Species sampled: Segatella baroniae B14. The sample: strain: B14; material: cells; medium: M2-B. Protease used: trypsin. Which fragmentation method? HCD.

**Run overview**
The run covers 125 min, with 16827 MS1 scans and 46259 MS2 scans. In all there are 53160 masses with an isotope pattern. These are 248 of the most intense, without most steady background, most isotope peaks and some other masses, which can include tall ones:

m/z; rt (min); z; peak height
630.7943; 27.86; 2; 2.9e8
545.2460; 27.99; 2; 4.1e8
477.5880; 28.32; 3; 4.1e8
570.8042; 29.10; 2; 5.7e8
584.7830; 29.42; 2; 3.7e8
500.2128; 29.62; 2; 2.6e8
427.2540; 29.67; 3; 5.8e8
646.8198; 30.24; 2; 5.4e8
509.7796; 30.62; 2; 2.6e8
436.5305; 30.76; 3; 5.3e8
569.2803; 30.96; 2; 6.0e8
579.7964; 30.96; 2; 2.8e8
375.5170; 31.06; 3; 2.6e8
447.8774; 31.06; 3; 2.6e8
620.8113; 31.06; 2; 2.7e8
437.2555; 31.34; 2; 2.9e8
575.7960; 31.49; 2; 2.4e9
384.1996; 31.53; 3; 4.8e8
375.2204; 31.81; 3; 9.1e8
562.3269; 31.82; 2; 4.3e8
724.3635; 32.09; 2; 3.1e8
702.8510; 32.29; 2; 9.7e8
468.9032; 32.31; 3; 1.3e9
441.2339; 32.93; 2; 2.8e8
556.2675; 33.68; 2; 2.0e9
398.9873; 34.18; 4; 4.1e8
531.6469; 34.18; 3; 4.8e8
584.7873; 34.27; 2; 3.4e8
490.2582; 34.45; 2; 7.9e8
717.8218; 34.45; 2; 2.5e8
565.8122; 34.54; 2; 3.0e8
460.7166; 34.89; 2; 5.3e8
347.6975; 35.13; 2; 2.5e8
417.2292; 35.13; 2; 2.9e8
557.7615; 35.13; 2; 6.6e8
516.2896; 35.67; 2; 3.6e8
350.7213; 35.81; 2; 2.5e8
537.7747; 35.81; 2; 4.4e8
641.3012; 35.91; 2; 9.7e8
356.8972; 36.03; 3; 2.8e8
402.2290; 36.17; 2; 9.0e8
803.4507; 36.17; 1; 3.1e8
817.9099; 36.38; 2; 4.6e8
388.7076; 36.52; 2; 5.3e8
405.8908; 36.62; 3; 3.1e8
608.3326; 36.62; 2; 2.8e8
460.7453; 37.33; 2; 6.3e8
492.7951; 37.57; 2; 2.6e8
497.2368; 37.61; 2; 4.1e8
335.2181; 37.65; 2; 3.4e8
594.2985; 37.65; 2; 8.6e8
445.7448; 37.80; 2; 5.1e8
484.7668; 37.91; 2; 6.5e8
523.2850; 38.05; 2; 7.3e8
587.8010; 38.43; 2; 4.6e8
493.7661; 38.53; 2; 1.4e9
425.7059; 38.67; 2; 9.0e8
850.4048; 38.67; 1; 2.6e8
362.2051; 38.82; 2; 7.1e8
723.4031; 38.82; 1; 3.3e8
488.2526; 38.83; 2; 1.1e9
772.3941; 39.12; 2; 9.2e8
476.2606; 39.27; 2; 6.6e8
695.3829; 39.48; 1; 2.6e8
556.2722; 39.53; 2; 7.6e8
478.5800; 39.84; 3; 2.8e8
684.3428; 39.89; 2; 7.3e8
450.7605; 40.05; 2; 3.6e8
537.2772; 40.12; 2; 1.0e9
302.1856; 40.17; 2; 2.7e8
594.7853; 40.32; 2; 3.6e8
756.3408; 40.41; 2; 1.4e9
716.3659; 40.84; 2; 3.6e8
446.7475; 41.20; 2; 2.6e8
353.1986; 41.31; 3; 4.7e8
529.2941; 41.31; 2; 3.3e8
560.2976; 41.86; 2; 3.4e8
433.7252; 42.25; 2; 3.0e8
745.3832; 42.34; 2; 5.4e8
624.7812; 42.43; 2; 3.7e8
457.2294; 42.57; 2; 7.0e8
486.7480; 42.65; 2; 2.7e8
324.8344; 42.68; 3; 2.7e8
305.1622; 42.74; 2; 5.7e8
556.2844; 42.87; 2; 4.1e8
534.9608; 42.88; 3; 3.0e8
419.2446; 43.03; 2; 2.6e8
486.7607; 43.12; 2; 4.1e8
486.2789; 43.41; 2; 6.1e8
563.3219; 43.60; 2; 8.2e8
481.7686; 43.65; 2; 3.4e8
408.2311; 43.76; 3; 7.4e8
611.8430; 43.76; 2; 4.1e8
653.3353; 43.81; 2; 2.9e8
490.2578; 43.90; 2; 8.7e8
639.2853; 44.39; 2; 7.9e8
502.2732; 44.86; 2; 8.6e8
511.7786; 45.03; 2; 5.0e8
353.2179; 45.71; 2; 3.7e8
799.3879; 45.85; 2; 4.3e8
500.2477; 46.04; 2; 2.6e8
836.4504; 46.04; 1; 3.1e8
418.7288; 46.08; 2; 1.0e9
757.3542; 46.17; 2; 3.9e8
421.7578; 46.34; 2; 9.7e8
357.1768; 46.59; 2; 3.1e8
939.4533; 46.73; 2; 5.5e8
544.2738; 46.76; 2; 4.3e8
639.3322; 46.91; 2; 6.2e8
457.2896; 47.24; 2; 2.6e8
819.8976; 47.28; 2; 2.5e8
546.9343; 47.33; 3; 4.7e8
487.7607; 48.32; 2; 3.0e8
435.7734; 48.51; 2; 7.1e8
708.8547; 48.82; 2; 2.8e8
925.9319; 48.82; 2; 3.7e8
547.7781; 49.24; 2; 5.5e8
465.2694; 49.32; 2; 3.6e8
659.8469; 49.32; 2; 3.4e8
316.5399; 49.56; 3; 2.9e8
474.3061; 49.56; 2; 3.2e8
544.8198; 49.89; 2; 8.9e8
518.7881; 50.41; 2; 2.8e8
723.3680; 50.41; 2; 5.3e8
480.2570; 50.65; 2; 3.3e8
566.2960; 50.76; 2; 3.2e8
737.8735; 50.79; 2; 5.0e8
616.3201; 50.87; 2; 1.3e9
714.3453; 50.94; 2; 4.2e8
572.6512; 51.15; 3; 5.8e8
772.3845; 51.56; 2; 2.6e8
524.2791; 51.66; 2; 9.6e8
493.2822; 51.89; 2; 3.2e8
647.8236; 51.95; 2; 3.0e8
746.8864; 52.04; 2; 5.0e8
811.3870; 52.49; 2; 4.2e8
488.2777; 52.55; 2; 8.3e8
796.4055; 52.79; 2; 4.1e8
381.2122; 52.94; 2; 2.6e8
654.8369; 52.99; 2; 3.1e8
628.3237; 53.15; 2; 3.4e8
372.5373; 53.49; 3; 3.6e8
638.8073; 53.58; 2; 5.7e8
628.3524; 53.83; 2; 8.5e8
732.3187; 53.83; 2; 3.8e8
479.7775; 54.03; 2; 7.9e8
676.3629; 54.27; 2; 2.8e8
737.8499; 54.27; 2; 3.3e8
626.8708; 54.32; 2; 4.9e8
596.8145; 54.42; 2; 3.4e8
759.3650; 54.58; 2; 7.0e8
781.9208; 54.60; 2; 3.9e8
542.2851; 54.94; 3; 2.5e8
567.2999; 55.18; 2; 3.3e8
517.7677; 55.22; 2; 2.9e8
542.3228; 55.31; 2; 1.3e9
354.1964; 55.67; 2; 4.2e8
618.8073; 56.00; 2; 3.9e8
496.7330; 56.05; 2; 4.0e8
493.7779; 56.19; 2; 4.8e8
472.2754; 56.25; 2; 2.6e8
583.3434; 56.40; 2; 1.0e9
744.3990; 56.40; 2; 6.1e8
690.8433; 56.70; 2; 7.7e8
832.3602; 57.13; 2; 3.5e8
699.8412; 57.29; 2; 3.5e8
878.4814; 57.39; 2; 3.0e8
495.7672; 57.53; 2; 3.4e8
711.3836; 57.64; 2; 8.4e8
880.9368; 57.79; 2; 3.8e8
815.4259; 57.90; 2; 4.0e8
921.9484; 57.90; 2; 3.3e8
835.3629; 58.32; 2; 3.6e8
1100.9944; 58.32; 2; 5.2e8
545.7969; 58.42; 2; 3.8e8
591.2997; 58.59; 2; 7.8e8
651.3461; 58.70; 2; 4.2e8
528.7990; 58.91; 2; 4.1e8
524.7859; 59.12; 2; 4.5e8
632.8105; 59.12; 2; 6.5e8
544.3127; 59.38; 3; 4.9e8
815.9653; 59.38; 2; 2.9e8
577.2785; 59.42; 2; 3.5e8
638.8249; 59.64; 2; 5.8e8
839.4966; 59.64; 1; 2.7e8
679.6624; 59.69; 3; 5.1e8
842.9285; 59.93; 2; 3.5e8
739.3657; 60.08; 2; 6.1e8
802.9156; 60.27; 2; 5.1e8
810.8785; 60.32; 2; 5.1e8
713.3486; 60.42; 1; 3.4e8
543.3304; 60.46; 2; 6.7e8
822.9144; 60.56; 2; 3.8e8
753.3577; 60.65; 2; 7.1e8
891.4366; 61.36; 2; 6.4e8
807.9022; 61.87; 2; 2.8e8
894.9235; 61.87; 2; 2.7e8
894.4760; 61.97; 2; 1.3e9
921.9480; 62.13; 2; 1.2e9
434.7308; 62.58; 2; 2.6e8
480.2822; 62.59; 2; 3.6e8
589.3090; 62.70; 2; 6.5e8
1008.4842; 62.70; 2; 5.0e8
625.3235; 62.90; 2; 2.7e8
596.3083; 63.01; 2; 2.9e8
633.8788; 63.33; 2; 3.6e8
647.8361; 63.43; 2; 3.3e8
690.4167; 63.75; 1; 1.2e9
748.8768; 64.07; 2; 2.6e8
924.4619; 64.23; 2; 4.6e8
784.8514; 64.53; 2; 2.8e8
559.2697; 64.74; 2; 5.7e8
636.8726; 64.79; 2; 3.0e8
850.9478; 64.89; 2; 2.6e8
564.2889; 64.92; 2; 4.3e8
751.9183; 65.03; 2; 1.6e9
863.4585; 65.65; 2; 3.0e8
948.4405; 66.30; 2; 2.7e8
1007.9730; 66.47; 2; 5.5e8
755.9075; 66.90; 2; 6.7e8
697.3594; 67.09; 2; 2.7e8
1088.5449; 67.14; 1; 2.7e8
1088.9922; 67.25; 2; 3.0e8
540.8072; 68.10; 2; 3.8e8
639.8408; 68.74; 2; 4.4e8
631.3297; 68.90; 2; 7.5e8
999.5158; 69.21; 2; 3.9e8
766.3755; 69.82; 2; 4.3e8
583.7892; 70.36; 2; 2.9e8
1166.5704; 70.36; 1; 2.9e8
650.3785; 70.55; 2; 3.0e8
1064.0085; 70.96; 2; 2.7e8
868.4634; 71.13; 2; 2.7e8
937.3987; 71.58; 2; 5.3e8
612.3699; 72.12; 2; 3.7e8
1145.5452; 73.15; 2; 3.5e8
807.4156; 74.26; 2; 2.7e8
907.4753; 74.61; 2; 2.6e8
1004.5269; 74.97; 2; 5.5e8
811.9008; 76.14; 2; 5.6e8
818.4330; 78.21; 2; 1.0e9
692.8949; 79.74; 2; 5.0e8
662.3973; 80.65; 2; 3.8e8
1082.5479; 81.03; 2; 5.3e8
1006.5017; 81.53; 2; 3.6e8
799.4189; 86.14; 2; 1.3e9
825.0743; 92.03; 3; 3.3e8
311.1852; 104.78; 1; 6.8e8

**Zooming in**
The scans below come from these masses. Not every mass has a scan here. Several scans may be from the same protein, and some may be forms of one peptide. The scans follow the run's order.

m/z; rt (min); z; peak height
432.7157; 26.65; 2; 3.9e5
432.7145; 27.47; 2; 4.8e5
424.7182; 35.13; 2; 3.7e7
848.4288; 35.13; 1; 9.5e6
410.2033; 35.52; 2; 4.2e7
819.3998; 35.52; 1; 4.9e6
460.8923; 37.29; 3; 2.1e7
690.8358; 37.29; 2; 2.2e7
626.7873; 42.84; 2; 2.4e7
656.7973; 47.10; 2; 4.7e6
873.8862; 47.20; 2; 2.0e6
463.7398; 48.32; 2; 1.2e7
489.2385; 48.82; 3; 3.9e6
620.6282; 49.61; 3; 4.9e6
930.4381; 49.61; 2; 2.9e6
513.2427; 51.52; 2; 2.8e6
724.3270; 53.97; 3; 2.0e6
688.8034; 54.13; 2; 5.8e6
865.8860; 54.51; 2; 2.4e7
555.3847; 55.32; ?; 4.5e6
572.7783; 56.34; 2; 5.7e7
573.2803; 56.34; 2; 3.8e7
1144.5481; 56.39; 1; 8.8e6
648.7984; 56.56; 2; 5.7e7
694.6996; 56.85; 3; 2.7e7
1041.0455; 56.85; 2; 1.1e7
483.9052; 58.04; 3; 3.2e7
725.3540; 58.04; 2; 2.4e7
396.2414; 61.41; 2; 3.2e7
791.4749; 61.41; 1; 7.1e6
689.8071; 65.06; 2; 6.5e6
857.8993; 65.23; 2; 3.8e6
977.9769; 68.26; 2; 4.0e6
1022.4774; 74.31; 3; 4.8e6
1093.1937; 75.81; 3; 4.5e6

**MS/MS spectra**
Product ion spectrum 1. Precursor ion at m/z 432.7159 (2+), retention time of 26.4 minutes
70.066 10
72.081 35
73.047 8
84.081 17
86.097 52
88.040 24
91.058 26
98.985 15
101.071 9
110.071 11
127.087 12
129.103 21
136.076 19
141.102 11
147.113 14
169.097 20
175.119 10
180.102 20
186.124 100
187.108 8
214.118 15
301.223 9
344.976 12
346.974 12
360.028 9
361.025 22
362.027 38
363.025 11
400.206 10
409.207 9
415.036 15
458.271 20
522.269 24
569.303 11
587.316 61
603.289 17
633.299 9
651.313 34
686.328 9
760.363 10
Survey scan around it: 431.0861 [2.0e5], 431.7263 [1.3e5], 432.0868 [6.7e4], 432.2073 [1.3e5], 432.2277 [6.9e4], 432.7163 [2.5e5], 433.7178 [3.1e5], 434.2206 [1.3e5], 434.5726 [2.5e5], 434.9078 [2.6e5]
Leading candidate: NVETVM[Oxidation]R (strong, 95%)
Source protein: beta-fructofuranosidase (PBR_2403, D8DUL0, Segatella baroniae)
Assignments: immonium V = 72.081, y1 = 175.119, a2 = 186.124, b2 = 214.118, y4-CH4SO = 458.271, y4 = 522.269, y5-CH4SO = 587.316, y5-H2O = 633.299, y5 = 651.313

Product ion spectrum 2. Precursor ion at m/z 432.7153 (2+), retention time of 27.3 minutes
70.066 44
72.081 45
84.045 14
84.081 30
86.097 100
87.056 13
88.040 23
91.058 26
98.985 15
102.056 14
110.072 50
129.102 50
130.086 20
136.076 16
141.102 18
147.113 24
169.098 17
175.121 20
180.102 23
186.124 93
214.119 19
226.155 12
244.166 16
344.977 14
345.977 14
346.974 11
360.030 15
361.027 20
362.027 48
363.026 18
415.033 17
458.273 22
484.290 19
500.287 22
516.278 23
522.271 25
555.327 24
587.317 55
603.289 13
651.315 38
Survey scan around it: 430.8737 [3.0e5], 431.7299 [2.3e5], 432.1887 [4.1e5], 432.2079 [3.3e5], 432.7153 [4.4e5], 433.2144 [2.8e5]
Same precursor as scan 1. The peaks in common include scan 1's b2, y1, y4 and y5.
Leading candidate: NVETVM[Oxidation]R (strong, 90%)
Source protein: beta-fructofuranosidase (PBR_2403, D8DUL0, Segatella baroniae)
Assignments: immonium V = 72.081, immonium E-H2O = 84.045, a1 = 87.056, immonium E = 102.056, y1 = 175.121, a2 = 186.124, b2 = 214.119, y4-CH4SO = 458.273, y4 = 522.271, y5-CH4SO = 587.317, y5 = 651.315

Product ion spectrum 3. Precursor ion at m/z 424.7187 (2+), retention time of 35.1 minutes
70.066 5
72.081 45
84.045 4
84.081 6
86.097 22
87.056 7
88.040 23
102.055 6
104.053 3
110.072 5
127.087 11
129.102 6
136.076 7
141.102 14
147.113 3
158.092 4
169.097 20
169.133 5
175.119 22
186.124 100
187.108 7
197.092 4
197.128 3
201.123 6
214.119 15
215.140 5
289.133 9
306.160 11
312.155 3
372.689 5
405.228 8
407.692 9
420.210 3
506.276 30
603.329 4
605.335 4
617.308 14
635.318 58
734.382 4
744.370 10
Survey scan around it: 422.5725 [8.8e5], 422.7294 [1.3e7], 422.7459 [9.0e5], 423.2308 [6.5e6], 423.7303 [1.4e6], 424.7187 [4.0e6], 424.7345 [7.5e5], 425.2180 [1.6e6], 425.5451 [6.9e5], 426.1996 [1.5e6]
Compared with scan 2, the neutral mass is about 15.99 Da lighter. The peaks in common include scan 2's b2 and y1. Shifted by that mass: scan 2's y4 to 506.276, y5 to 635.318.
Leading candidate: NVETVMR (very strong, 99%)
Source protein: beta-fructofuranosidase (PBR_2403, D8DUL0, Segatella baroniae)
Assignments: immonium V = 72.081, immonium E-H2O = 84.045, a1 = 87.056, immonium E = 102.055, immonium M = 104.053, y1-NH3 = 158.092, y1 = 175.119, a2 = 186.124, b2-NH3 = 197.092, internal TV = 201.123, b2 = 214.119, y2-NH3 = 289.133, y2 = 306.160, y3 = 405.228, y4 = 506.276, y5-H2O = 617.308, y5 = 635.318, y6 = 734.382

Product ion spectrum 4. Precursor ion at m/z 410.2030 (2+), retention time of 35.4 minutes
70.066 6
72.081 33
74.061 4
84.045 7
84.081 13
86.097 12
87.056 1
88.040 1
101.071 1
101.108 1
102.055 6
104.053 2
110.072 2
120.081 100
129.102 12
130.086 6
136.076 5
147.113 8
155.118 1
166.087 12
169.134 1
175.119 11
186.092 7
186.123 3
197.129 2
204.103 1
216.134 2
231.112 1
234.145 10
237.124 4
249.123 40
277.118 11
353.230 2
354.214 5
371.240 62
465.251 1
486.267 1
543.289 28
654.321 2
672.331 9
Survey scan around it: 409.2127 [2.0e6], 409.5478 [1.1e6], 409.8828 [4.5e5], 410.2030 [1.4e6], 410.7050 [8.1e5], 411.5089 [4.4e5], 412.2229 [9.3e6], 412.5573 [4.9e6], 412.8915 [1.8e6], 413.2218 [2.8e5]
Leading candidate: FEGDPVR (very strong, 99%)
Source protein: beta-fructofuranosidase (PBR_2403, D8DUL0, Segatella baroniae)
Assignments: immonium P = 70.066, immonium V = 72.081, immonium E-H2O = 84.045, immonium D = 88.040, immonium E = 102.055, immonium F = 120.081, internal PV-CO = 169.134, y1 = 175.119, internal PV = 197.129, a2 = 249.123, b2 = 277.118, y3-H2O = 353.230, y3-NH3 = 354.214, y3 = 371.240, y4 = 486.267, y5 = 543.289, y6-H2O = 654.321, y6 = 672.331

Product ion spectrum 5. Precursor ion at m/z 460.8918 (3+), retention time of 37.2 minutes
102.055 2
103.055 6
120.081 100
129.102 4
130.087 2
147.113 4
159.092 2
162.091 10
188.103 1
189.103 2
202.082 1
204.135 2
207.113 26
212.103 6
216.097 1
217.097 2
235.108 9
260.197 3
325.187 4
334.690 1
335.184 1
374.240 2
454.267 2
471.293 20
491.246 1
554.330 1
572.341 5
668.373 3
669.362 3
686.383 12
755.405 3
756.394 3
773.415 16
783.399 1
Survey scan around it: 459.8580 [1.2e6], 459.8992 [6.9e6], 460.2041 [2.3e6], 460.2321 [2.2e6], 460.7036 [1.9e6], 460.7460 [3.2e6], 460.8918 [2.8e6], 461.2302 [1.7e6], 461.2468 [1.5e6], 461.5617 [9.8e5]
Leading candidate: KINFEEEGTEGK (strong, 90%)
Source protein: beta-fructofuranosidase (PBR_2403, D8DUL0, Segatella baroniae)
Assignments: immonium E = 102.055, immonium F = 120.081, y1-H2O = 129.102, y1-NH3 = 130.087, y1 = 147.113, y2 = 204.135, y5 = 491.246
Looks chimeric with: FSNTPNLK (2+, m/z 460.75): b2 = 235.108, y2 = 260.197, y3 = 374.240, y4 = 471.293, y5 = 572.341, y6 = 686.383, y7 = 773.415

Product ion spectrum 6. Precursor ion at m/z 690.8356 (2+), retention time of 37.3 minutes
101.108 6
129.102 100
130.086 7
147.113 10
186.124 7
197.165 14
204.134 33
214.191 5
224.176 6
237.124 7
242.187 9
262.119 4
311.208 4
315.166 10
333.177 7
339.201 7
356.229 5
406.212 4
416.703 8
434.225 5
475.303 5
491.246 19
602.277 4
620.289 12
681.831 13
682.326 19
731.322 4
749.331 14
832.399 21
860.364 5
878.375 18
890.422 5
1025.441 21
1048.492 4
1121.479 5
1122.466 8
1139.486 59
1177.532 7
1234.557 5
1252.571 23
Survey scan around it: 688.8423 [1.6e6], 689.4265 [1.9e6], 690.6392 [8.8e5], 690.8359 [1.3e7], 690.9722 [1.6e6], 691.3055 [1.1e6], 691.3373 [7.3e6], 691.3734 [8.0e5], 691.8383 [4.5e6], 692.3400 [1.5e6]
The same neutral mass as scan 5, at another charge and at about the same time. Recurring here: that scan's y1, y2 and y5.
Leading candidate: KINFEEEGTEGK (very strong, 99%)
Source protein: beta-fructofuranosidase (PBR_2403, D8DUL0, Segatella baroniae)
Assignments: a1 = 101.108, y1-H2O = 129.102, y1-NH3 = 130.086, y1 = 147.113, y2-H2O = 186.124, y2 = 204.134, a2 = 214.191, b2-H2O = 224.176, b2 = 242.187, internal NF = 262.119, y3-H2O = 315.166, y3 = 333.177, b3-NH3 = 339.201, b3 = 356.229, y4 = 434.225, y5 = 491.246, y6-H2O = 602.277, y6 = 620.289, precursor-H2O++ = 681.831, precursor-NH3++ = 682.326, y7-H2O = 731.322, y7 = 749.331, y8-H2O = 860.364, y8 = 878.375, b7 = 890.422, y9 = 1025.441, b9 = 1048.492, y10-H2O = 1121.479, y10-NH3 = 1122.466, y10 = 1139.486, b10 = 1177.532, b11 = 1234.557, y11 = 1252.571

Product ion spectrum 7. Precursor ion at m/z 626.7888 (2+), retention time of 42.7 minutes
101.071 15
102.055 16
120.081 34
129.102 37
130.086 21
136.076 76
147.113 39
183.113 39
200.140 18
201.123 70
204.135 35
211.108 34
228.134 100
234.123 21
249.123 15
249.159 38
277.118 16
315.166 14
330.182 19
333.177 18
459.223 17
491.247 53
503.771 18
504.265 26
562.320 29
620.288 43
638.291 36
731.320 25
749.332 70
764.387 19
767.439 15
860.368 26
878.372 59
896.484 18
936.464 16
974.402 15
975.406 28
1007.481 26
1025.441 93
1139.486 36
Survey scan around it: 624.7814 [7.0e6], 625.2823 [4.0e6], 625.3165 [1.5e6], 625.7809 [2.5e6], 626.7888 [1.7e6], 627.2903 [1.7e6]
Relative to scan 5, this peptide measures about 128.09 Da lighter. Shared peaks include scan 5's y1, y2 and y5.
Leading candidate: INFEEEGTEGK (very strong, 99%)
Source protein: beta-fructofuranosidase (PBR_2403, D8DUL0, Segatella baroniae)
Assignments: immonium E = 102.055, immonium F = 120.081, y1-H2O = 129.102, y1-NH3 = 130.086, y1 = 147.113, a2 = 200.140, y2 = 204.135, b2-NH3 = 211.108, b2 = 228.134, internal FE-CO = 249.123, internal FE = 277.118, y3-H2O = 315.166, y3 = 333.177, y5 = 491.247, y6 = 620.288, y7-H2O = 731.320, y7 = 749.332, y8-H2O = 860.368, y8 = 878.372, y9 = 1025.441, y10 = 1139.486

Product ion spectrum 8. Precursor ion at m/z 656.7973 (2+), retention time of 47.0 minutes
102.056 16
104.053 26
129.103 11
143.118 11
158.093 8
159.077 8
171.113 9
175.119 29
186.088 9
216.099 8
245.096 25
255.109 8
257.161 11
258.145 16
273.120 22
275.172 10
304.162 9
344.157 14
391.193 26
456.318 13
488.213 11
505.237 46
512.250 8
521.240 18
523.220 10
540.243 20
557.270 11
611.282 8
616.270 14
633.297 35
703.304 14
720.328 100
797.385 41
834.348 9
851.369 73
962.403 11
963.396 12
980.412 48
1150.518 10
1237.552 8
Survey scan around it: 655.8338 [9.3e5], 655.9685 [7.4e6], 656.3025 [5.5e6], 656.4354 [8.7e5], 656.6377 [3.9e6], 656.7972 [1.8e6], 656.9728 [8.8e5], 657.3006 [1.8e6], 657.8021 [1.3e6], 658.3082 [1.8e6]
Leading candidate: VGDPM[Oxidation]PFYDQK (strong, 90%)
Source protein: beta-fructofuranosidase (PBR_2403, D8DUL0, Segatella baroniae)
Assignments: immonium M = 104.053, a2 = 129.103, y2-H2O = 257.161, y2-NH3 = 258.145, y2 = 275.172, y8++ = 521.240, y6 = 797.385
Looks chimeric with: ASNAGGVATSGLEMSQNSER (3+, m/z 655.97): b2 = 159.077, y1 = 175.119, b3 = 273.120, y2 = 304.162, b4 = 344.157, y3 = 391.193, y4 = 505.237, b7 = 557.270, y5 = 633.297, y6 = 720.328, y7 = 851.369, y8 = 980.412, y10 = 1150.518, y11 = 1237.552

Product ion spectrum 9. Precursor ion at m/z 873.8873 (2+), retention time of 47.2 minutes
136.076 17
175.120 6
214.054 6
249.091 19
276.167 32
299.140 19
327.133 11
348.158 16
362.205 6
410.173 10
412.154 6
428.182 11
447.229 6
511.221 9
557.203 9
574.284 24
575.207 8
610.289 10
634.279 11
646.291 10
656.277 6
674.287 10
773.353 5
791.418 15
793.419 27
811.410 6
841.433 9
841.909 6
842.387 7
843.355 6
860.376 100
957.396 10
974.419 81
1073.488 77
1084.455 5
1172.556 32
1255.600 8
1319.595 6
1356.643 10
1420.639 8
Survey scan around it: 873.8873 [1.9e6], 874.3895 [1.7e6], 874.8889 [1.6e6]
Leading candidate: YYTM[Oxidation]VVNPENEDTR (very strong, 99%)
Source protein: beta-fructofuranosidase (PBR_2403, D8DUL0, Segatella baroniae)
Assignments: immonium Y = 136.076, y1 = 175.120, internal TM[Oxidation] = 249.091, y2 = 276.167, a2 = 299.140, b2 = 327.133, internal TM[Oxidation]V = 348.158, b3-H2O = 410.173, internal YTM[Oxidation] = 412.154, b3 = 428.182, internal TM[Oxidation]VV = 447.229, b4-CH4SO = 511.221, b4-H2O = 557.203, b5-CH4SO = 610.289, y5 = 634.279, a5 = 646.291, b5-H2O = 656.277, b5 = 674.287, b6 = 773.353, y7-NH3 = 843.355, y7 = 860.376, y8-NH3 = 957.396, y8 = 974.419, y9 = 1073.488, y10 = 1172.556, y11-CH4SO = 1255.600, y11 = 1319.595, y12-CH4SO = 1356.643, y12 = 1420.639

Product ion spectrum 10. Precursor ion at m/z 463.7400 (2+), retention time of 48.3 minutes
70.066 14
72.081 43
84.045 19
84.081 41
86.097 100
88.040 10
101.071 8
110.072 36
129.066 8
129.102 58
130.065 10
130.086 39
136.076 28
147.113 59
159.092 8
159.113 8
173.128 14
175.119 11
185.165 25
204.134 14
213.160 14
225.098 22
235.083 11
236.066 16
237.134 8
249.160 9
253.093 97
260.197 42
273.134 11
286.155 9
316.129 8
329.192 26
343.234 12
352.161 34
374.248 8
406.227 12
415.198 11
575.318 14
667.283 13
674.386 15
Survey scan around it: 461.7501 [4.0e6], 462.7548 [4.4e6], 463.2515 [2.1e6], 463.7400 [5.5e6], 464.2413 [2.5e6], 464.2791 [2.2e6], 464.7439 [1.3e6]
Leading candidate: DHVWELK (very strong, 99%)
Source protein: beta-fructofuranosidase (PBR_2403, D8DUL0, Segatella baroniae)
Assignments: immonium V = 72.081, immonium E-H2O = 84.045, immonium K-NH3 = 84.081, immonium L/I = 86.097, a1 = 88.040, immonium H = 110.072, y1-H2O = 129.102, y1-NH3 = 130.086, y1 = 147.113, immonium W = 159.092, a2 = 225.098, b2-H2O = 235.083, internal HV = 237.134, b2 = 253.093, y2 = 260.197, internal VW = 286.155, internal WE = 316.129, b3 = 352.161, y6++ = 406.227, internal VWE = 415.198, y4 = 575.318, b5 = 667.283, y5 = 674.386

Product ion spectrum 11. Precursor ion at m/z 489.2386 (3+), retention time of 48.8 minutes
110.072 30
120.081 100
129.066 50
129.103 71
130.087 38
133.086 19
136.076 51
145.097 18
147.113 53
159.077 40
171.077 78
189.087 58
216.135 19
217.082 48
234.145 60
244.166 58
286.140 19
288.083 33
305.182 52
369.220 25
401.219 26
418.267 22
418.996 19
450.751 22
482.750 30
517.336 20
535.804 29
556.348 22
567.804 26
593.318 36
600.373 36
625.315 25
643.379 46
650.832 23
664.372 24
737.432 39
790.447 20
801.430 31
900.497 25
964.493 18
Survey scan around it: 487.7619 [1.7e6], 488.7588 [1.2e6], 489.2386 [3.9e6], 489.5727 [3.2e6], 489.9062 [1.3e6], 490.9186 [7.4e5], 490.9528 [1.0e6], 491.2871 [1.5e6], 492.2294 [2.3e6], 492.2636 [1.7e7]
Leading candidate: TDDGLYHM[Oxidation]VIASK (very strong, 99%)
Source protein: beta-fructofuranosidase (PBR_2403, D8DUL0, Segatella baroniae)
Assignments: immonium H = 110.072, y1-H2O = 129.103, y1-NH3 = 130.087, immonium Y = 136.076, y1 = 147.113, internal AS = 159.077, a2 = 189.087, y2-H2O = 216.135, b2 = 217.082, y2 = 234.145, internal DGL = 286.140, internal DDG = 288.083, y3 = 305.182, y7-CH4SO++ = 369.220, y7++ = 401.219, y4 = 418.267, y8-CH4SO++ = 450.751, y8++ = 482.750, y5 = 517.336, y10-CH4SO++ = 535.804, y10++ = 567.804, y11-CH4SO++ = 593.318, y6-CH4SO = 600.373, y11++ = 625.315, y6 = 664.372, y7-CH4SO = 737.432, y7 = 801.430, y8-CH4SO = 900.497, y8 = 964.493

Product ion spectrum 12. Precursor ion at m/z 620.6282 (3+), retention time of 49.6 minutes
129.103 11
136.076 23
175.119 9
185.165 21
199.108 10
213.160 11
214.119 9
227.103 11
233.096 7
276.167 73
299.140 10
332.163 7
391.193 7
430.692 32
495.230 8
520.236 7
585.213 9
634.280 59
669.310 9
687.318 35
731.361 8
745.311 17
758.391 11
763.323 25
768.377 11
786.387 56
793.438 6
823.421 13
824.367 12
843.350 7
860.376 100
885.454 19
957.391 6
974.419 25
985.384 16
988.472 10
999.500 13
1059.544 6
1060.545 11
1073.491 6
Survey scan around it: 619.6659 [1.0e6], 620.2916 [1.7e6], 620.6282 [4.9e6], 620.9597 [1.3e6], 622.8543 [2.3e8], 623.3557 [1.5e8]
Leading candidate: KYYTMVVNPENEDTR isolated at M+1 (very strong, 99%)
Source protein: beta-fructofuranosidase (PBR_2403, D8DUL0, Segatella baroniae)
Assignments: immonium Y = 136.076, y1 = 175.119, internal PE-CO = 199.108, internal VN = 214.119, internal PE = 227.103, internal TM = 233.096, y2 = 276.167, internal TMV = 332.163, y3 = 391.193, y7++ = 430.692, internal YTMV = 495.230, y4 = 520.236, internal PENED = 585.213, y5 = 634.280, b5-H2O = 669.310, b5 = 687.318, y6-H2O = 745.311, a6 = 758.391, y6 = 763.323, b6-H2O = 768.377, b6 = 786.387, y7-NH3 = 843.350, y7 = 860.376, b7 = 885.454, y8-NH3 = 957.391, y8 = 974.419, b8 = 999.500, y9 = 1073.491

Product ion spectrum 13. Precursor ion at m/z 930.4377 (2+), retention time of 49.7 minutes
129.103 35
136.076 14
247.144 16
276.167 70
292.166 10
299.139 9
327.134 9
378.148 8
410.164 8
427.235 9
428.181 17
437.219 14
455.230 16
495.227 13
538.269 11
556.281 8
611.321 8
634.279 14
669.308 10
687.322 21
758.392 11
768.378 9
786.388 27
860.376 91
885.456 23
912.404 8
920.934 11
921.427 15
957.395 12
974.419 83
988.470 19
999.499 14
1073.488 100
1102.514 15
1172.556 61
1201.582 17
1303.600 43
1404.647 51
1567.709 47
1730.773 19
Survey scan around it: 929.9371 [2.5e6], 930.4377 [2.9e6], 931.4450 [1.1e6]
Leading candidate: KYYTMVVNPENEDTR isolated at M+1 (very strong, 99%)
Source protein: beta-fructofuranosidase (PBR_2403, D8DUL0, Segatella baroniae)
Assignments: immonium Y = 136.076, y2 = 276.167, b2 = 292.166, internal YY-CO = 299.139, internal YY = 327.134, a3 = 427.235, internal YYT = 428.181, b3-H2O = 437.219, b3 = 455.230, internal YTMV = 495.227, b4-H2O = 538.269, b4 = 556.281, y5 = 634.279, b5-H2O = 669.308, b5 = 687.322, a6 = 758.392, b6-H2O = 768.378, b6 = 786.388, y7 = 860.376, b7 = 885.456, precursor-H2O++ = 920.934, precursor-NH3++ = 921.427, y8-NH3 = 957.395, y8 = 974.419, b8 = 999.499, y9 = 1073.488, y10 = 1172.556, y11 = 1303.600, y12 = 1404.647, y13 = 1567.709, y14 = 1730.773

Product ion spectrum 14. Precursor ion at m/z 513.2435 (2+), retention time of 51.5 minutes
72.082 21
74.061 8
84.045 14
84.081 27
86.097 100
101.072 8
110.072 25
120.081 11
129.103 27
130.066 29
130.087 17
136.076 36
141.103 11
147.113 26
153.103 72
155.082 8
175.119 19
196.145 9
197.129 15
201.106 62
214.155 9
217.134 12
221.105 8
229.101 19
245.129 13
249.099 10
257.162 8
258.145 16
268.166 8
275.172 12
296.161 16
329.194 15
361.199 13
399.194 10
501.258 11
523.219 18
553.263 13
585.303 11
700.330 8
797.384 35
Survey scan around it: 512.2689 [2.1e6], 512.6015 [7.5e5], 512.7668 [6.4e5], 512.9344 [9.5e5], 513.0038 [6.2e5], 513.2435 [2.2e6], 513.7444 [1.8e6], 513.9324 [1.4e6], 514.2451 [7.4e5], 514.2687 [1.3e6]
Leading candidate: PMPFYDQK (very strong, 99%)
Source protein: beta-fructofuranosidase (PBR_2403, D8DUL0, Segatella baroniae)
Assignments: immonium Q-NH3 = 84.045, immonium K-NH3 = 84.081, immonium Q = 101.072, immonium F = 120.081, y1-H2O = 129.103, y1-NH3 = 130.087, immonium Y = 136.076, y1 = 147.113, a2 = 201.106, b2 = 229.101, y2-H2O = 257.162, y2-NH3 = 258.145, y2 = 275.172, y6++ = 399.194, internal PFYD = 523.219, y4 = 553.263, y5 = 700.330, y6 = 797.384

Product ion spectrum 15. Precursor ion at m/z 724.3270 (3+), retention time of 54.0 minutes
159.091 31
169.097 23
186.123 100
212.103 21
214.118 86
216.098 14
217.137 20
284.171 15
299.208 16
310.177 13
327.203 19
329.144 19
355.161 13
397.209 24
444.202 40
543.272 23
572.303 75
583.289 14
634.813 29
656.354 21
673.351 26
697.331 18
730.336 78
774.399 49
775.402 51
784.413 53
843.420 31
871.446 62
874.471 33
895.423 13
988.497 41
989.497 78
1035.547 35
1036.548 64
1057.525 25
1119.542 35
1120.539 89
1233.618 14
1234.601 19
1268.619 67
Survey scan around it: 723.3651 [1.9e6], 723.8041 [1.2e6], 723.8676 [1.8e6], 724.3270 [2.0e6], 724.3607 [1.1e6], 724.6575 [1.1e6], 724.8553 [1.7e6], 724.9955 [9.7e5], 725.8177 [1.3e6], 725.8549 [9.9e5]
Leading candidate: NVN[Deamidated]TDNGGEPNWSGALVC[Carbamidomethyl]HK isolated at M+1 (weak, 50%); NVNTDN[Deamidated]GGEPNWSGALVC[Carbamidomethyl]HK isolated at M+1 (very weak, 35%)
Source protein: beta-fructofuranosidase (PBR_2403, D8DUL0, Segatella baroniae)
Assignments for the first candidate: immonium W = 159.091, a2 = 186.123, b2 = 214.118, internal SGA = 216.098, y2 = 284.171, b3 = 329.144, y3 = 444.202, y4 = 543.272, y11++ = 634.813, y5 = 656.354, y7 = 784.413, y8 = 871.446, y9 = 1057.525, y11 = 1268.619

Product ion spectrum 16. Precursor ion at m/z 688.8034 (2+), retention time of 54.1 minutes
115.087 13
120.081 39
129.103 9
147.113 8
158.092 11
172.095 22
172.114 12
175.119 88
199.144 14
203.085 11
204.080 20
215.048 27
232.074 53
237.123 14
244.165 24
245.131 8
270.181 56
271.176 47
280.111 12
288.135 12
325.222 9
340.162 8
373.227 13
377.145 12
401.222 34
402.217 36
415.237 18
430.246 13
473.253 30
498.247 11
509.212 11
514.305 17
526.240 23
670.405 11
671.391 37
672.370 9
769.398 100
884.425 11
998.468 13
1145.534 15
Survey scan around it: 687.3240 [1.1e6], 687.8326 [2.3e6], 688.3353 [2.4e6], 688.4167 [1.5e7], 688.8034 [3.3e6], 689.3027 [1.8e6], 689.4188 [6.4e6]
Leading candidate: AC[Carbamidomethyl]FNDPGANWPK (very strong, 99%)
Source protein: beta-fructofuranosidase (PBR_2403, D8DUL0, Segatella baroniae)
Assignments: immonium F = 120.081, y1-H2O = 129.103, y1 = 147.113, a2 = 204.080, b2 = 232.074, y2 = 244.165, internal PGAN = 340.162, internal FND = 377.145, y3 = 430.246, internal PGANW = 526.240, y7 = 769.398, y8 = 884.425, y9 = 998.468, y10 = 1145.534

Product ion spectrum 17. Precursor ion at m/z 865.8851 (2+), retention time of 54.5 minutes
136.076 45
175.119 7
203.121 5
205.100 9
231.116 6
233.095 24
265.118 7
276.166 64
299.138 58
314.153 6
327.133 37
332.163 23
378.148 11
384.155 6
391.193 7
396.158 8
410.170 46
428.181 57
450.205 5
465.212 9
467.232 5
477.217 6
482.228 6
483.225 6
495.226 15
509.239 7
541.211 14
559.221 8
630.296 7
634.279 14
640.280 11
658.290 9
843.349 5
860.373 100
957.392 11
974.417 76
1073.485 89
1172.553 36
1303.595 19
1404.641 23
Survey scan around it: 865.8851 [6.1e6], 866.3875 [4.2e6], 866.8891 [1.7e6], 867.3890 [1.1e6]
Relative to scan 9, this peptide measures about 16.00 Da lighter. The peaks in common include scan 9's b3, y1, y2, y5, y7, y8, y9 and y10. Shifted by that mass: that scan's b5 to 658.290, y11 to 1303.595, y12 to 1404.641.
Leading candidate: YYTMVVNPENEDTR (very strong, 99%)
Source protein: beta-fructofuranosidase (PBR_2403, D8DUL0, Segatella baroniae)
Assignments: immonium Y = 136.076, y1 = 175.119, internal MV-CO = 203.121, internal TM-CO = 205.100, internal MV = 231.116, internal TM = 233.095, internal YT = 265.118, y2 = 276.166, a2 = 299.138, internal TMV-H2O = 314.153, b2 = 327.133, internal TMV = 332.163, internal YTM-H2O = 378.148, y3 = 391.193, internal YTM = 396.158, b3-H2O = 410.170, b3 = 428.181, internal YTMV = 495.226, b4-H2O = 541.211, b4 = 559.221, a5 = 630.296, y5 = 634.279, b5-H2O = 640.280, b5 = 658.290, y7-NH3 = 843.349, y7 = 860.373, y8-NH3 = 957.392, y8 = 974.417, y9 = 1073.485, y10 = 1172.553, y11 = 1303.595, y12 = 1404.641

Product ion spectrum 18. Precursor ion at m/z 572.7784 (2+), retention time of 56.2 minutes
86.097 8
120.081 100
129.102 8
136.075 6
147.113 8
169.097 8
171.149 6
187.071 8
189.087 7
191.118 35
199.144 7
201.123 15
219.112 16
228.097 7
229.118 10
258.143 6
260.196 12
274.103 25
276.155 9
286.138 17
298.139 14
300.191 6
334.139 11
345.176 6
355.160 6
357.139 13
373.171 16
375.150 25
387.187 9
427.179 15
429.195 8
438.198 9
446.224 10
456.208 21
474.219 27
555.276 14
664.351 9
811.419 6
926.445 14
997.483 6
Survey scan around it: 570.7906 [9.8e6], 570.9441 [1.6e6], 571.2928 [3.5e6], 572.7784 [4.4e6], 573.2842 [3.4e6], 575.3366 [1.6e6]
Leading candidate: FADFTSTDLK (very strong, 99%)
Source protein: beta-fructofuranosidase (PBR_2403, D8DUL0, Segatella baroniae)
Assignments: immonium L/I = 86.097, immonium F = 120.081, y1-H2O = 129.102, y1 = 147.113, a2 = 191.118, b2 = 219.112, y2 = 260.196, b3 = 334.139, y6 = 664.351, y7 = 811.419, y8 = 926.445, y9 = 997.483

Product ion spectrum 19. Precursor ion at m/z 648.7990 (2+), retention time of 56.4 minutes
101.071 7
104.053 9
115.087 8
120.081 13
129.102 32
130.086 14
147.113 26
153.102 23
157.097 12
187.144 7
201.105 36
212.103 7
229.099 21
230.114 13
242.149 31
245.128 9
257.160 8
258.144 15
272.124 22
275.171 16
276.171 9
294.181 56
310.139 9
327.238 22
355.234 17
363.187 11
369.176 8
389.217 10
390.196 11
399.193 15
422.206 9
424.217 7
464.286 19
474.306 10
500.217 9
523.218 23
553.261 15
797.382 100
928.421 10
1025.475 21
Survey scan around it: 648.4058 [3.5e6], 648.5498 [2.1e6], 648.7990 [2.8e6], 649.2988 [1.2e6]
Against scan 14, this peptide measures about 271.11 Da heavier. The peaks in common include that scan's y1, y2, y4, y6 and y6++. Moved by the same mass: scan 14's b2 to 500.217 (b5 here).
Leading candidate: VGDPMPFYDQK (very strong, 99%)
Source protein: beta-fructofuranosidase (PBR_2403, D8DUL0, Segatella baroniae)
Assignments: immonium Q = 101.071, immonium M = 104.053, immonium F = 120.081, a2 = 129.102, y1-NH3 = 130.086, y1 = 147.113, b2 = 157.097, internal PM-CO = 201.105, internal PM = 229.099, internal PF = 245.128, y2-H2O = 257.160, y2-NH3 = 258.144, b3 = 272.124, y2 = 275.171, b4 = 369.176, y3 = 390.196, y6++ = 399.193, b5 = 500.217, internal PFYD = 523.218, y4 = 553.261, y6 = 797.382, y7 = 928.421, y8 = 1025.475

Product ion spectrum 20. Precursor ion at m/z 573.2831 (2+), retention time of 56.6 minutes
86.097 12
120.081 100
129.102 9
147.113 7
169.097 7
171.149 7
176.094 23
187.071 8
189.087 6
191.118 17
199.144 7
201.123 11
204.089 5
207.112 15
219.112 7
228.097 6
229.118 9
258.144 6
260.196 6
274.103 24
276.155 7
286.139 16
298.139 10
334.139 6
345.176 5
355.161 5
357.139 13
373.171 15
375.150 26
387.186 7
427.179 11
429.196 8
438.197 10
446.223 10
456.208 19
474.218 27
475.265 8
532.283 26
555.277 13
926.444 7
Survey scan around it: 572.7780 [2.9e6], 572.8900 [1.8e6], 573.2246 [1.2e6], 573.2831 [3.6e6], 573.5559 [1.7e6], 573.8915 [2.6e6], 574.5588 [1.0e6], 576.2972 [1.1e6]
Leading candidate: FADFTSTDLK isolated at M+1 (weak, 60%)
Source protein: beta-fructofuranosidase (PBR_2403, D8DUL0, Segatella baroniae), if the peptide is right
Assignments: immonium L/I = 86.097, immonium F = 120.081, y1-H2O = 129.102, y1 = 147.113, a2 = 191.118, b2 = 219.112, y2 = 260.196, b3 = 334.139, y8 = 926.444

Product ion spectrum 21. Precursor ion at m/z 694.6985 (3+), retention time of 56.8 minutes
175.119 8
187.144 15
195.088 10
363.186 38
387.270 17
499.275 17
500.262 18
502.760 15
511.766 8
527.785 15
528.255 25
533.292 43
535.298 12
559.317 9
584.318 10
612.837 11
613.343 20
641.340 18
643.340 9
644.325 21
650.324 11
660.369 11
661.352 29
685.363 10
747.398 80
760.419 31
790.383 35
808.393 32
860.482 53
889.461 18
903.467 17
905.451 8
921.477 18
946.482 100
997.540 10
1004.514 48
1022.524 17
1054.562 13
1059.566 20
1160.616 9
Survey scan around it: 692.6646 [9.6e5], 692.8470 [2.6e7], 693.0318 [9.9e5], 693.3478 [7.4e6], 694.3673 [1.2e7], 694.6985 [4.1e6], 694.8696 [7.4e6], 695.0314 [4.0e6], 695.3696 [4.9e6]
Leading candidate: VVQHADGTLTLGEVQGISEK isolated at M+1 (very strong, 99%)
Source protein: beta-fructofuranosidase (PBR_2403, D8DUL0, Segatella baroniae)
Assignments: y3 = 363.186, b10-H2O++ = 502.760, b10++ = 511.766, y5 = 533.292, b5 = 535.298, y6-H2O = 643.340, y6-NH3 = 644.325, b6 = 650.324, y6 = 661.352, y7 = 760.419, b8-H2O = 790.383, b8 = 808.393, y8 = 889.461, b18++ = 903.467, b9 = 921.477, y9 = 946.482, b10-H2O = 1004.514, b10 = 1022.524, y10 = 1059.566, y11 = 1160.616

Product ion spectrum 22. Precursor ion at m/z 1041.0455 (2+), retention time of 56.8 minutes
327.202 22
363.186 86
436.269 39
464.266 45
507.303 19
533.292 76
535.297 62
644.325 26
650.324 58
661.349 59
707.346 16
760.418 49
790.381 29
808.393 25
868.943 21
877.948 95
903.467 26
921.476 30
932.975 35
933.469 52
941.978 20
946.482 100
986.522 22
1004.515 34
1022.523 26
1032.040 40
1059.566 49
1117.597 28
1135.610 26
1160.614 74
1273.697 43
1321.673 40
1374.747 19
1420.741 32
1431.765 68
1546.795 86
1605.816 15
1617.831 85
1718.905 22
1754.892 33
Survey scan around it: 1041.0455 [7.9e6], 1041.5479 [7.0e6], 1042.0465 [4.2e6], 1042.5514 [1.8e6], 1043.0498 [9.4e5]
Leading candidate: VVQHADGTLTLGEVQGISEK (very strong, 99%)
Source protein: beta-fructofuranosidase (PBR_2403, D8DUL0, Segatella baroniae)
Assignments: b3 = 327.202, y3 = 363.186, a5 = 507.303, y5 = 533.292, b5 = 535.297, y6-NH3 = 644.325, b6 = 650.324, y6 = 661.349, b7 = 707.346, y7 = 760.418, b8-H2O = 790.381, b8 = 808.393, y17-H2O++ = 868.943, y17++ = 877.948, b18++ = 903.467, b9 = 921.476, y18-H2O++ = 932.975, y18-NH3++ = 933.469, y18++ = 941.978, y9 = 946.482, b10-H2O = 1004.515, b10 = 1022.523, precursor-H2O++ = 1032.040, y10 = 1059.566, b11-H2O = 1117.597, b11 = 1135.610, y11 = 1160.614, y12 = 1273.697, b13 = 1321.673, y13 = 1374.747, b14 = 1420.741, y14 = 1431.765, y15 = 1546.795, b16 = 1605.816, y16 = 1617.831, b17 = 1718.905, y17 = 1754.892

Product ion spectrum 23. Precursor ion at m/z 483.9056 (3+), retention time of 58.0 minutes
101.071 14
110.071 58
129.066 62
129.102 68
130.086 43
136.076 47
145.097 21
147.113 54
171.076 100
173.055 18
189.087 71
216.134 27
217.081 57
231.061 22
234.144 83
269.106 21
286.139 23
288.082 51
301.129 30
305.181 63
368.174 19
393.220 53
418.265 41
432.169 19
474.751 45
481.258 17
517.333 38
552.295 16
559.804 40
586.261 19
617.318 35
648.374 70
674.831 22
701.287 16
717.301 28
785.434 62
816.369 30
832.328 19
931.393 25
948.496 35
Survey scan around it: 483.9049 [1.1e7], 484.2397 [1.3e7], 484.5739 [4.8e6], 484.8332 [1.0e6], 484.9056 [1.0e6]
Relative to scan 11, this peptide measures about 16.00 Da lighter. The peaks in common include that scan's b2, y1, y2, y3, y4 and y5. Shifted by that mass, divided by the ion's charge: scan 11's y6 to 648.374, y7 to 785.434, y7++ to 393.220, y8 to 948.496, y8++ to 474.751.
Leading candidate: TDDGLYHMVIASK (very strong, 99%)
Source protein: beta-fructofuranosidase (PBR_2403, D8DUL0, Segatella baroniae)
Assignments: immonium H = 110.071, y1-H2O = 129.102, y1-NH3 = 130.086, immonium Y = 136.076, y1 = 147.113, internal DG = 173.055, a2 = 189.087, y2-H2O = 216.134, b2 = 217.081, internal DD = 231.061, y2 = 234.144, internal HM = 269.106, internal DGL = 286.139, internal DDG = 288.082, internal YH = 301.129, y3 = 305.181, internal HMV = 368.174, y7++ = 393.220, y4 = 418.265, internal YHM = 432.169, y8++ = 474.751, internal HMVI = 481.258, y5 = 517.333, y10++ = 559.804, y11++ = 617.318, y6 = 648.374, y12++ = 674.831, y7 = 785.434, y8 = 948.496

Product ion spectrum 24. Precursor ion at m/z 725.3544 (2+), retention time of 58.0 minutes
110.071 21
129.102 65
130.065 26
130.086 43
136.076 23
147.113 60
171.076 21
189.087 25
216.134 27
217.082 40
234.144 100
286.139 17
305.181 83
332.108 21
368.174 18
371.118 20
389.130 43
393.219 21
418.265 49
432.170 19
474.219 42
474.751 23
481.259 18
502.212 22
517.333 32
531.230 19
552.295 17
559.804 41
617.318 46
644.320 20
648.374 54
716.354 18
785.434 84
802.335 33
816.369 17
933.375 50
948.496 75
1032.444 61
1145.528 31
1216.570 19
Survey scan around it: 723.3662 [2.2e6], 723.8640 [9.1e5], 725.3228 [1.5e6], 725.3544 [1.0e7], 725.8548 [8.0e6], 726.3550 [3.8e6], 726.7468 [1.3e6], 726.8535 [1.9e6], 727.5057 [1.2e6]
The same neutral mass as scan 23, in a different charge state and at about the same time. Shared peaks include scan 23's y5, y6, y7, y7++, y8, y8++, y10++ and y11++.
Leading candidate: TDDGLYHMVIASK (very strong, 99%)
Source protein: beta-fructofuranosidase (PBR_2403, D8DUL0, Segatella baroniae)
Assignments: immonium H = 110.071, y1-H2O = 129.102, y1-NH3 = 130.086, immonium Y = 136.076, y1 = 147.113, a2 = 189.087, y2-H2O = 216.134, b2 = 217.082, y2 = 234.144, internal DGL = 286.139, y3 = 305.181, b3 = 332.108, internal HMV = 368.174, b4-H2O = 371.118, b4 = 389.130, y7++ = 393.219, y4 = 418.265, internal YHM = 432.170, a5 = 474.219, y8++ = 474.751, internal HMVI = 481.259, b5 = 502.212, y5 = 517.333, y10++ = 559.804, y11++ = 617.318, y6 = 648.374, precursor-H2O++ = 716.354, y7 = 785.434, b7 = 802.335, b8 = 933.375, y8 = 948.496, b9 = 1032.444, b10 = 1145.528, b11 = 1216.570

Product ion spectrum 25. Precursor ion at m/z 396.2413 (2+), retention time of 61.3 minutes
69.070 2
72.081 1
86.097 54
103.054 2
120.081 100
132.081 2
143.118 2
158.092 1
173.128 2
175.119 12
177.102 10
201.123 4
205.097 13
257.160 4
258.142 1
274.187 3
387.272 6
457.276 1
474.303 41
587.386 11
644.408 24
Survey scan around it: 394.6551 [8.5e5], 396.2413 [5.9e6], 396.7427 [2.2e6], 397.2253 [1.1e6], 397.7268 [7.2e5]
Leading candidate: FGISLVR (very strong, 99%)
Source protein: beta-fructofuranosidase (PBR_2403, D8DUL0, Segatella baroniae)
Assignments: immonium V = 72.081, immonium L/I = 86.097, immonium F = 120.081, y1-NH3 = 158.092, internal IS-CO = 173.128, y1 = 175.119, a2 = 177.102, internal IS = 201.123, b2 = 205.097, y2-NH3 = 257.160, internal GIS = 258.142, y2 = 274.187, y3 = 387.272, y4-NH3 = 457.276, y4 = 474.303, y5 = 587.386, y6 = 644.408

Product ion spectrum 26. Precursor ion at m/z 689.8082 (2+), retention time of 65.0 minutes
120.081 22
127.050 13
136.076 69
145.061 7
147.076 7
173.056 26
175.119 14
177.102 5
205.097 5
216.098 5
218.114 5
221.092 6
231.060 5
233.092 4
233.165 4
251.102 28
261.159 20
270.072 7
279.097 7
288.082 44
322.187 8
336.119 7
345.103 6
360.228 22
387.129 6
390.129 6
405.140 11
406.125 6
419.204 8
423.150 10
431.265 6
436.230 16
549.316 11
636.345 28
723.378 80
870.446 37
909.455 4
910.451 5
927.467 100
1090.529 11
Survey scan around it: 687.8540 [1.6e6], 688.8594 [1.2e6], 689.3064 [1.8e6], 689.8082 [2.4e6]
Leading candidate: GDDYGFSSINFR isolated at M+1 (very strong, 99%)
Source protein: beta-fructofuranosidase (PBR_2403, D8DUL0, Segatella baroniae)
Assignments: immonium F = 120.081, immonium Y = 136.076, a2 = 145.061, b2 = 173.056, y1 = 175.119, internal GF-CO = 177.102, internal GF = 205.097, internal YG = 221.092, internal DD = 231.060, internal DY-CO = 251.102, b3-H2O = 270.072, internal DY = 279.097, b3 = 288.082, y2 = 322.187, internal DYG = 336.119, y3-NH3 = 419.204, y3 = 436.230, y4 = 549.316, y5 = 636.345, y6 = 723.378, y7 = 870.446, y8-H2O = 909.455, y8-H2O M+1 = 910.451, y8 = 927.467, y9 = 1090.529

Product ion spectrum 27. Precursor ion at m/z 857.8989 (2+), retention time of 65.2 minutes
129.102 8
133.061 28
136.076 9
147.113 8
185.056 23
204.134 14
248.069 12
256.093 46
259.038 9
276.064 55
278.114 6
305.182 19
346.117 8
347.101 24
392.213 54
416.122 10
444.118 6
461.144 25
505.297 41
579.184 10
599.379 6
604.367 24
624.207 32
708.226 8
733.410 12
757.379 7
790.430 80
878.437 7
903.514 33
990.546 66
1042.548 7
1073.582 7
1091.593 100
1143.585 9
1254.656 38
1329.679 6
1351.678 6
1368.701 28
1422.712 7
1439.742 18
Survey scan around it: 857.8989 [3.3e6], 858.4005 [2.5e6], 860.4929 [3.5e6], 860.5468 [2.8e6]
Leading candidate: DC[Carbamidomethyl]ANYTSLGEVLSTGK (very strong, 99%)
Source protein: beta-fructofuranosidase (PBR_2403, D8DUL0, Segatella baroniae)
Assignments: y1-H2O = 129.102, immonium Y = 136.076, y1 = 147.113, y2 = 204.134, a2 = 248.069, b2 = 276.064, internal NY = 278.114, y3 = 305.182, internal C[Carbamidomethyl]AN = 346.117, b3 = 347.101, y4 = 392.213, b4-NH3 = 444.118, b4 = 461.144, y5 = 505.297, y6 = 604.367, b5 = 624.207, b6-NH3 = 708.226, y7 = 733.410, y8 = 790.430, y9 = 903.514, y10 = 990.546, y11-H2O = 1073.582, y11 = 1091.593, y12 = 1254.656, y13-NH3 = 1351.678, y13 = 1368.701, y14-NH3 = 1422.712, y14 = 1439.742

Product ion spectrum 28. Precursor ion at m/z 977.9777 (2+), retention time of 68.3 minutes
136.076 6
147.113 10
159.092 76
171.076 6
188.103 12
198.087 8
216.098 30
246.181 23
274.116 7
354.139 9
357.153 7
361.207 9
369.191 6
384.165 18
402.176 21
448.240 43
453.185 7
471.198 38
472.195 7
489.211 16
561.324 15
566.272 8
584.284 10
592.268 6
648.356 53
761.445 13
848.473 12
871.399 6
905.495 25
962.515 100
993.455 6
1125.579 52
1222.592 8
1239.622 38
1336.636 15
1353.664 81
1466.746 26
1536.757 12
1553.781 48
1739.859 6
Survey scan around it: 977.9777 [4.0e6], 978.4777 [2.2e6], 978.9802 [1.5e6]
Leading candidate: NTWSINNYGGSISISDVK (very strong, 99%)
Source protein: beta-fructofuranosidase (PBR_2403, D8DUL0, Segatella baroniae)
Assignments: immonium Y = 136.076, y1 = 147.113, immonium W = 159.092, a2 = 188.103, b2-H2O = 198.087, b2 = 216.098, y2 = 246.181, internal WS = 274.116, y3 = 361.207, b3-H2O = 384.165, b3 = 402.176, y4 = 448.240, b4-H2O = 471.198, b4 = 489.211, y5 = 561.324, b5-H2O = 584.284, y6 = 648.356, y7 = 761.445, y8 = 848.473, y9 = 905.495, y10 = 962.515, y11 = 1125.579, y12-NH3 = 1222.592, y12 = 1239.622, y13-NH3 = 1336.636, y13 = 1353.664, y14 = 1466.746, y15-NH3 = 1536.757, y15 = 1553.781, y16 = 1739.859

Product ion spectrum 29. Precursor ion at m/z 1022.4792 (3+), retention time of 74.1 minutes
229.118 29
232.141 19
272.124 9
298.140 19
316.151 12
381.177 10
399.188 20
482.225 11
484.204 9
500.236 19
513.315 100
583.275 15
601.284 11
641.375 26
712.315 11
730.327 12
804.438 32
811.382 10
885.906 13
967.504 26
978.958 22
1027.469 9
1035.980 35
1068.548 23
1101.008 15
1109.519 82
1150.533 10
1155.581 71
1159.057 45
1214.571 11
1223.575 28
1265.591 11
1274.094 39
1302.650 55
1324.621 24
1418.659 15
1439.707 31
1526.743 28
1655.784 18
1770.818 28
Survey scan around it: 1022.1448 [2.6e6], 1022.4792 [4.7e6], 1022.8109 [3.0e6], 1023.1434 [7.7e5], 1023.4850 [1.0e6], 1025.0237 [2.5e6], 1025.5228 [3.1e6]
Leading candidate: DLSTTTEVFNSVDESHFSTYYQPAIGR isolated at M+1 (very strong, 99%)
Source protein: beta-fructofuranosidase (PBR_2403, D8DUL0, Segatella baroniae)
Assignments: b2 = 229.118, y2 = 232.141, b3-H2O = 298.140, b3 = 316.151, b4-H2O = 399.188, b5-H2O = 500.236, y5 = 513.315, b6-H2O = 601.284, y6 = 641.375, b7-H2O = 730.327, y7 = 804.438, y15++ = 885.906, y8 = 967.504, y17++ = 978.958, y18-NH3++ = 1027.469, y18++ = 1035.980, y9 = 1068.548, y19-NH3++ = 1101.008, y19++ = 1109.519, y20-NH3++ = 1150.533, y10 = 1155.581, y20++ = 1159.057, y21-H2O++ = 1214.571, y21++ = 1223.575, y22-NH3++ = 1265.591, y22++ = 1274.094, y11 = 1302.650, y23++ = 1324.621, y25++ = 1418.659, y12 = 1439.707, y13 = 1526.743, y14 = 1655.784, y15 = 1770.818

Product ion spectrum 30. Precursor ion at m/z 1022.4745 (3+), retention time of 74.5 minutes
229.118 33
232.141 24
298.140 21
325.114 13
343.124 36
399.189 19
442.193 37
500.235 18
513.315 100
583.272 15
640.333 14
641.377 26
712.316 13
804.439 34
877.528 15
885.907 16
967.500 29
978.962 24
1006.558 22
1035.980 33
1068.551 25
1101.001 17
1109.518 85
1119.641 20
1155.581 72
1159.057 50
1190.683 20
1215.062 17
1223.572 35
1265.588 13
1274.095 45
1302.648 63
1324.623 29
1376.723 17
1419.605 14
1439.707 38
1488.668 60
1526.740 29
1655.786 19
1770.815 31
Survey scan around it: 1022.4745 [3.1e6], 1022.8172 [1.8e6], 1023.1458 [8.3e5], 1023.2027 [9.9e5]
Leading candidate: DLSTTTEVFNSVDESHFSTYYQPAIGR isolated at M+1 (very strong, 99%)
Source protein: beta-fructofuranosidase (PBR_2403, D8DUL0, Segatella baroniae)
Assignments: b2 = 229.118, y2 = 232.141, b3-H2O = 298.140, b4-H2O = 399.189, b5-H2O = 500.235, y5 = 513.315, y6 = 641.377, y7 = 804.439, y15++ = 885.907, y8 = 967.500, y17++ = 978.962, y18++ = 1035.980, y9 = 1068.551, y19-NH3++ = 1101.001, y19++ = 1109.518, y10 = 1155.581, y20++ = 1159.057, y21-NH3++ = 1215.062, y21++ = 1223.572, y22-NH3++ = 1265.588, y22++ = 1274.095, y11 = 1302.648, y23++ = 1324.623, y12 = 1439.707, y13 = 1526.740, y14 = 1655.786, y15 = 1770.815

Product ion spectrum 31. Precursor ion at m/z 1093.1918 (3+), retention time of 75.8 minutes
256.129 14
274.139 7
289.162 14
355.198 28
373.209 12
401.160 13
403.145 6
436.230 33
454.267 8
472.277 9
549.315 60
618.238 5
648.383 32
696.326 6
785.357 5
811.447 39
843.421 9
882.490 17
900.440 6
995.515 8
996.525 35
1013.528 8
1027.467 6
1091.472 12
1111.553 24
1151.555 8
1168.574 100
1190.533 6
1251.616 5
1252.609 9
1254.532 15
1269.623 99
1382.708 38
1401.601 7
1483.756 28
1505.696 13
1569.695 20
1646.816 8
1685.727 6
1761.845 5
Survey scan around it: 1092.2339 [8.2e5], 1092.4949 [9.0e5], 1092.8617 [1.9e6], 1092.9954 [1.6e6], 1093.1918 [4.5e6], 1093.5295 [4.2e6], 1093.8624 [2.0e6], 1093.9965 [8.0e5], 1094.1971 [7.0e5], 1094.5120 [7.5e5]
Leading candidate: SVSVVDQQGLSQTGEDYTLTGDNAYVLFNR isolated at M+1 (strong, 95%)
Source protein: beta-fructofuranosidase (PBR_2403, D8DUL0, Segatella baroniae)
Assignments: b3-H2O = 256.129, b3 = 274.139, y2 = 289.162, b4-H2O = 355.198, b4 = 373.209, internal TGED = 403.145, y3 = 436.230, b5-H2O = 454.267, b5 = 472.277, y4 = 549.315, y5 = 648.383, y6 = 811.447, b8 = 843.421, y7 = 882.490, b9 = 900.440, b10-H2O = 995.515, y8 = 996.525, b10 = 1013.528, y9 = 1111.553, y10-NH3 = 1151.555, y10 = 1168.574, y11-H2O = 1251.616, y11-H2O M+1 = 1252.609, y11 = 1269.623, y12 = 1382.708, y13 = 1483.756, y14 = 1646.816, y15 = 1761.845

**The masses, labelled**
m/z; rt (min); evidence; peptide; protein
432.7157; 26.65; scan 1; NVETVM[Oxidation]R; beta-fructofuranosidase (D8DUL0)
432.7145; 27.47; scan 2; NVETVM[Oxidation]R; beta-fructofuranosidase (D8DUL0)
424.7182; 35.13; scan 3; NVETVMR; beta-fructofuranosidase (D8DUL0)
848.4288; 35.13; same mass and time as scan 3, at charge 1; NVETVMR; beta-fructofuranosidase (D8DUL0)
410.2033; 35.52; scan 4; FEGDPVR; beta-fructofuranosidase (D8DUL0)
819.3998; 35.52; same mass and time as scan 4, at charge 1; FEGDPVR; beta-fructofuranosidase (D8DUL0)
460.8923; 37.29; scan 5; KINFEEEGTEGK; beta-fructofuranosidase (D8DUL0)
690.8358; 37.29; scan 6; KINFEEEGTEGK; beta-fructofuranosidase (D8DUL0)
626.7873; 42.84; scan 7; INFEEEGTEGK; beta-fructofuranosidase (D8DUL0)
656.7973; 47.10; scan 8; VGDPM[Oxidation]PFYDQK; beta-fructofuranosidase (D8DUL0)
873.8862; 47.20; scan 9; YYTM[Oxidation]VVNPENEDTR; beta-fructofuranosidase (D8DUL0)
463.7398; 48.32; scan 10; DHVWELK; beta-fructofuranosidase (D8DUL0)
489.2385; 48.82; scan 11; TDDGLYHM[Oxidation]VIASK; beta-fructofuranosidase (D8DUL0)
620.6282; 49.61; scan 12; KYYTMVVNPENEDTR isolated at M+1; beta-fructofuranosidase (D8DUL0)
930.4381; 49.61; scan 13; KYYTMVVNPENEDTR isolated at M+1; beta-fructofuranosidase (D8DUL0)
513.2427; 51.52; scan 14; PMPFYDQK; beta-fructofuranosidase (D8DUL0)
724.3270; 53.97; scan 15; NVN[Deamidated]TDNGGEPNWSGALVC[Carbamidomethyl]HK isolated at M+1 (uncertain); beta-fructofuranosidase (D8DUL0)
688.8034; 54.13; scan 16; AC[Carbamidomethyl]FNDPGANWPK; beta-fructofuranosidase (D8DUL0)
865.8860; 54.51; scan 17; YYTMVVNPENEDTR; beta-fructofuranosidase (D8DUL0)
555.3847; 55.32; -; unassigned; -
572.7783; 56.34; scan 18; FADFTSTDLK; beta-fructofuranosidase (D8DUL0)
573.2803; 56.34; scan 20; FADFTSTDLK isolated at M+1 (uncertain); beta-fructofuranosidase (D8DUL0), if the peptide is right
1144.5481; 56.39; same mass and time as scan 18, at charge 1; FADFTSTDLK; beta-fructofuranosidase (D8DUL0)
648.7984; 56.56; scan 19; VGDPMPFYDQK; beta-fructofuranosidase (D8DUL0)
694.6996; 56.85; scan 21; VVQHADGTLTLGEVQGISEK isolated at M+1; beta-fructofuranosidase (D8DUL0)
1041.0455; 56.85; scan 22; VVQHADGTLTLGEVQGISEK; beta-fructofuranosidase (D8DUL0)
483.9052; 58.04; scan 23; TDDGLYHMVIASK; beta-fructofuranosidase (D8DUL0)
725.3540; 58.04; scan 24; TDDGLYHMVIASK; beta-fructofuranosidase (D8DUL0)
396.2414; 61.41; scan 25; FGISLVR; beta-fructofuranosidase (D8DUL0)
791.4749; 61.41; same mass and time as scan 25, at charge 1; FGISLVR; beta-fructofuranosidase (D8DUL0)
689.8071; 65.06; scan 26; GDDYGFSSINFR isolated at M+1; beta-fructofuranosidase (D8DUL0)
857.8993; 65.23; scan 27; DC[Carbamidomethyl]ANYTSLGEVLSTGK; beta-fructofuranosidase (D8DUL0)
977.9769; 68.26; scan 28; NTWSINNYGGSISISDVK; beta-fructofuranosidase (D8DUL0)
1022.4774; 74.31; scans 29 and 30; DLSTTTEVFNSVDESHFSTYYQPAIGR isolated at M+1; beta-fructofuranosidase (D8DUL0)
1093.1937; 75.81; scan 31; SVSVVDQQGLSQTGEDYTLTGDNAYVLFNR isolated at M+1; beta-fructofuranosidase (D8DUL0)

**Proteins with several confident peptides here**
- Scans 1, 2, 3, 4, 5, 6, 7, 8, 9, 10, 11, 12, 13, 14, 15, 16, 17, 18, 19, 21, 22, 23, 24, 25, 26, 27, 28, 29, 30 and 31: 20 peptides of beta-fructofuranosidase (PBR_2403, D8DUL0, Segatella baroniae). These scans cover residues 22-66, 96-111, 147-153, 165-183, 190-202, 205-214, 271-282, 324-363, 369-398, 418-424, 431-457 and 507-524 of its 528 residues. Scan 20 may belong here too.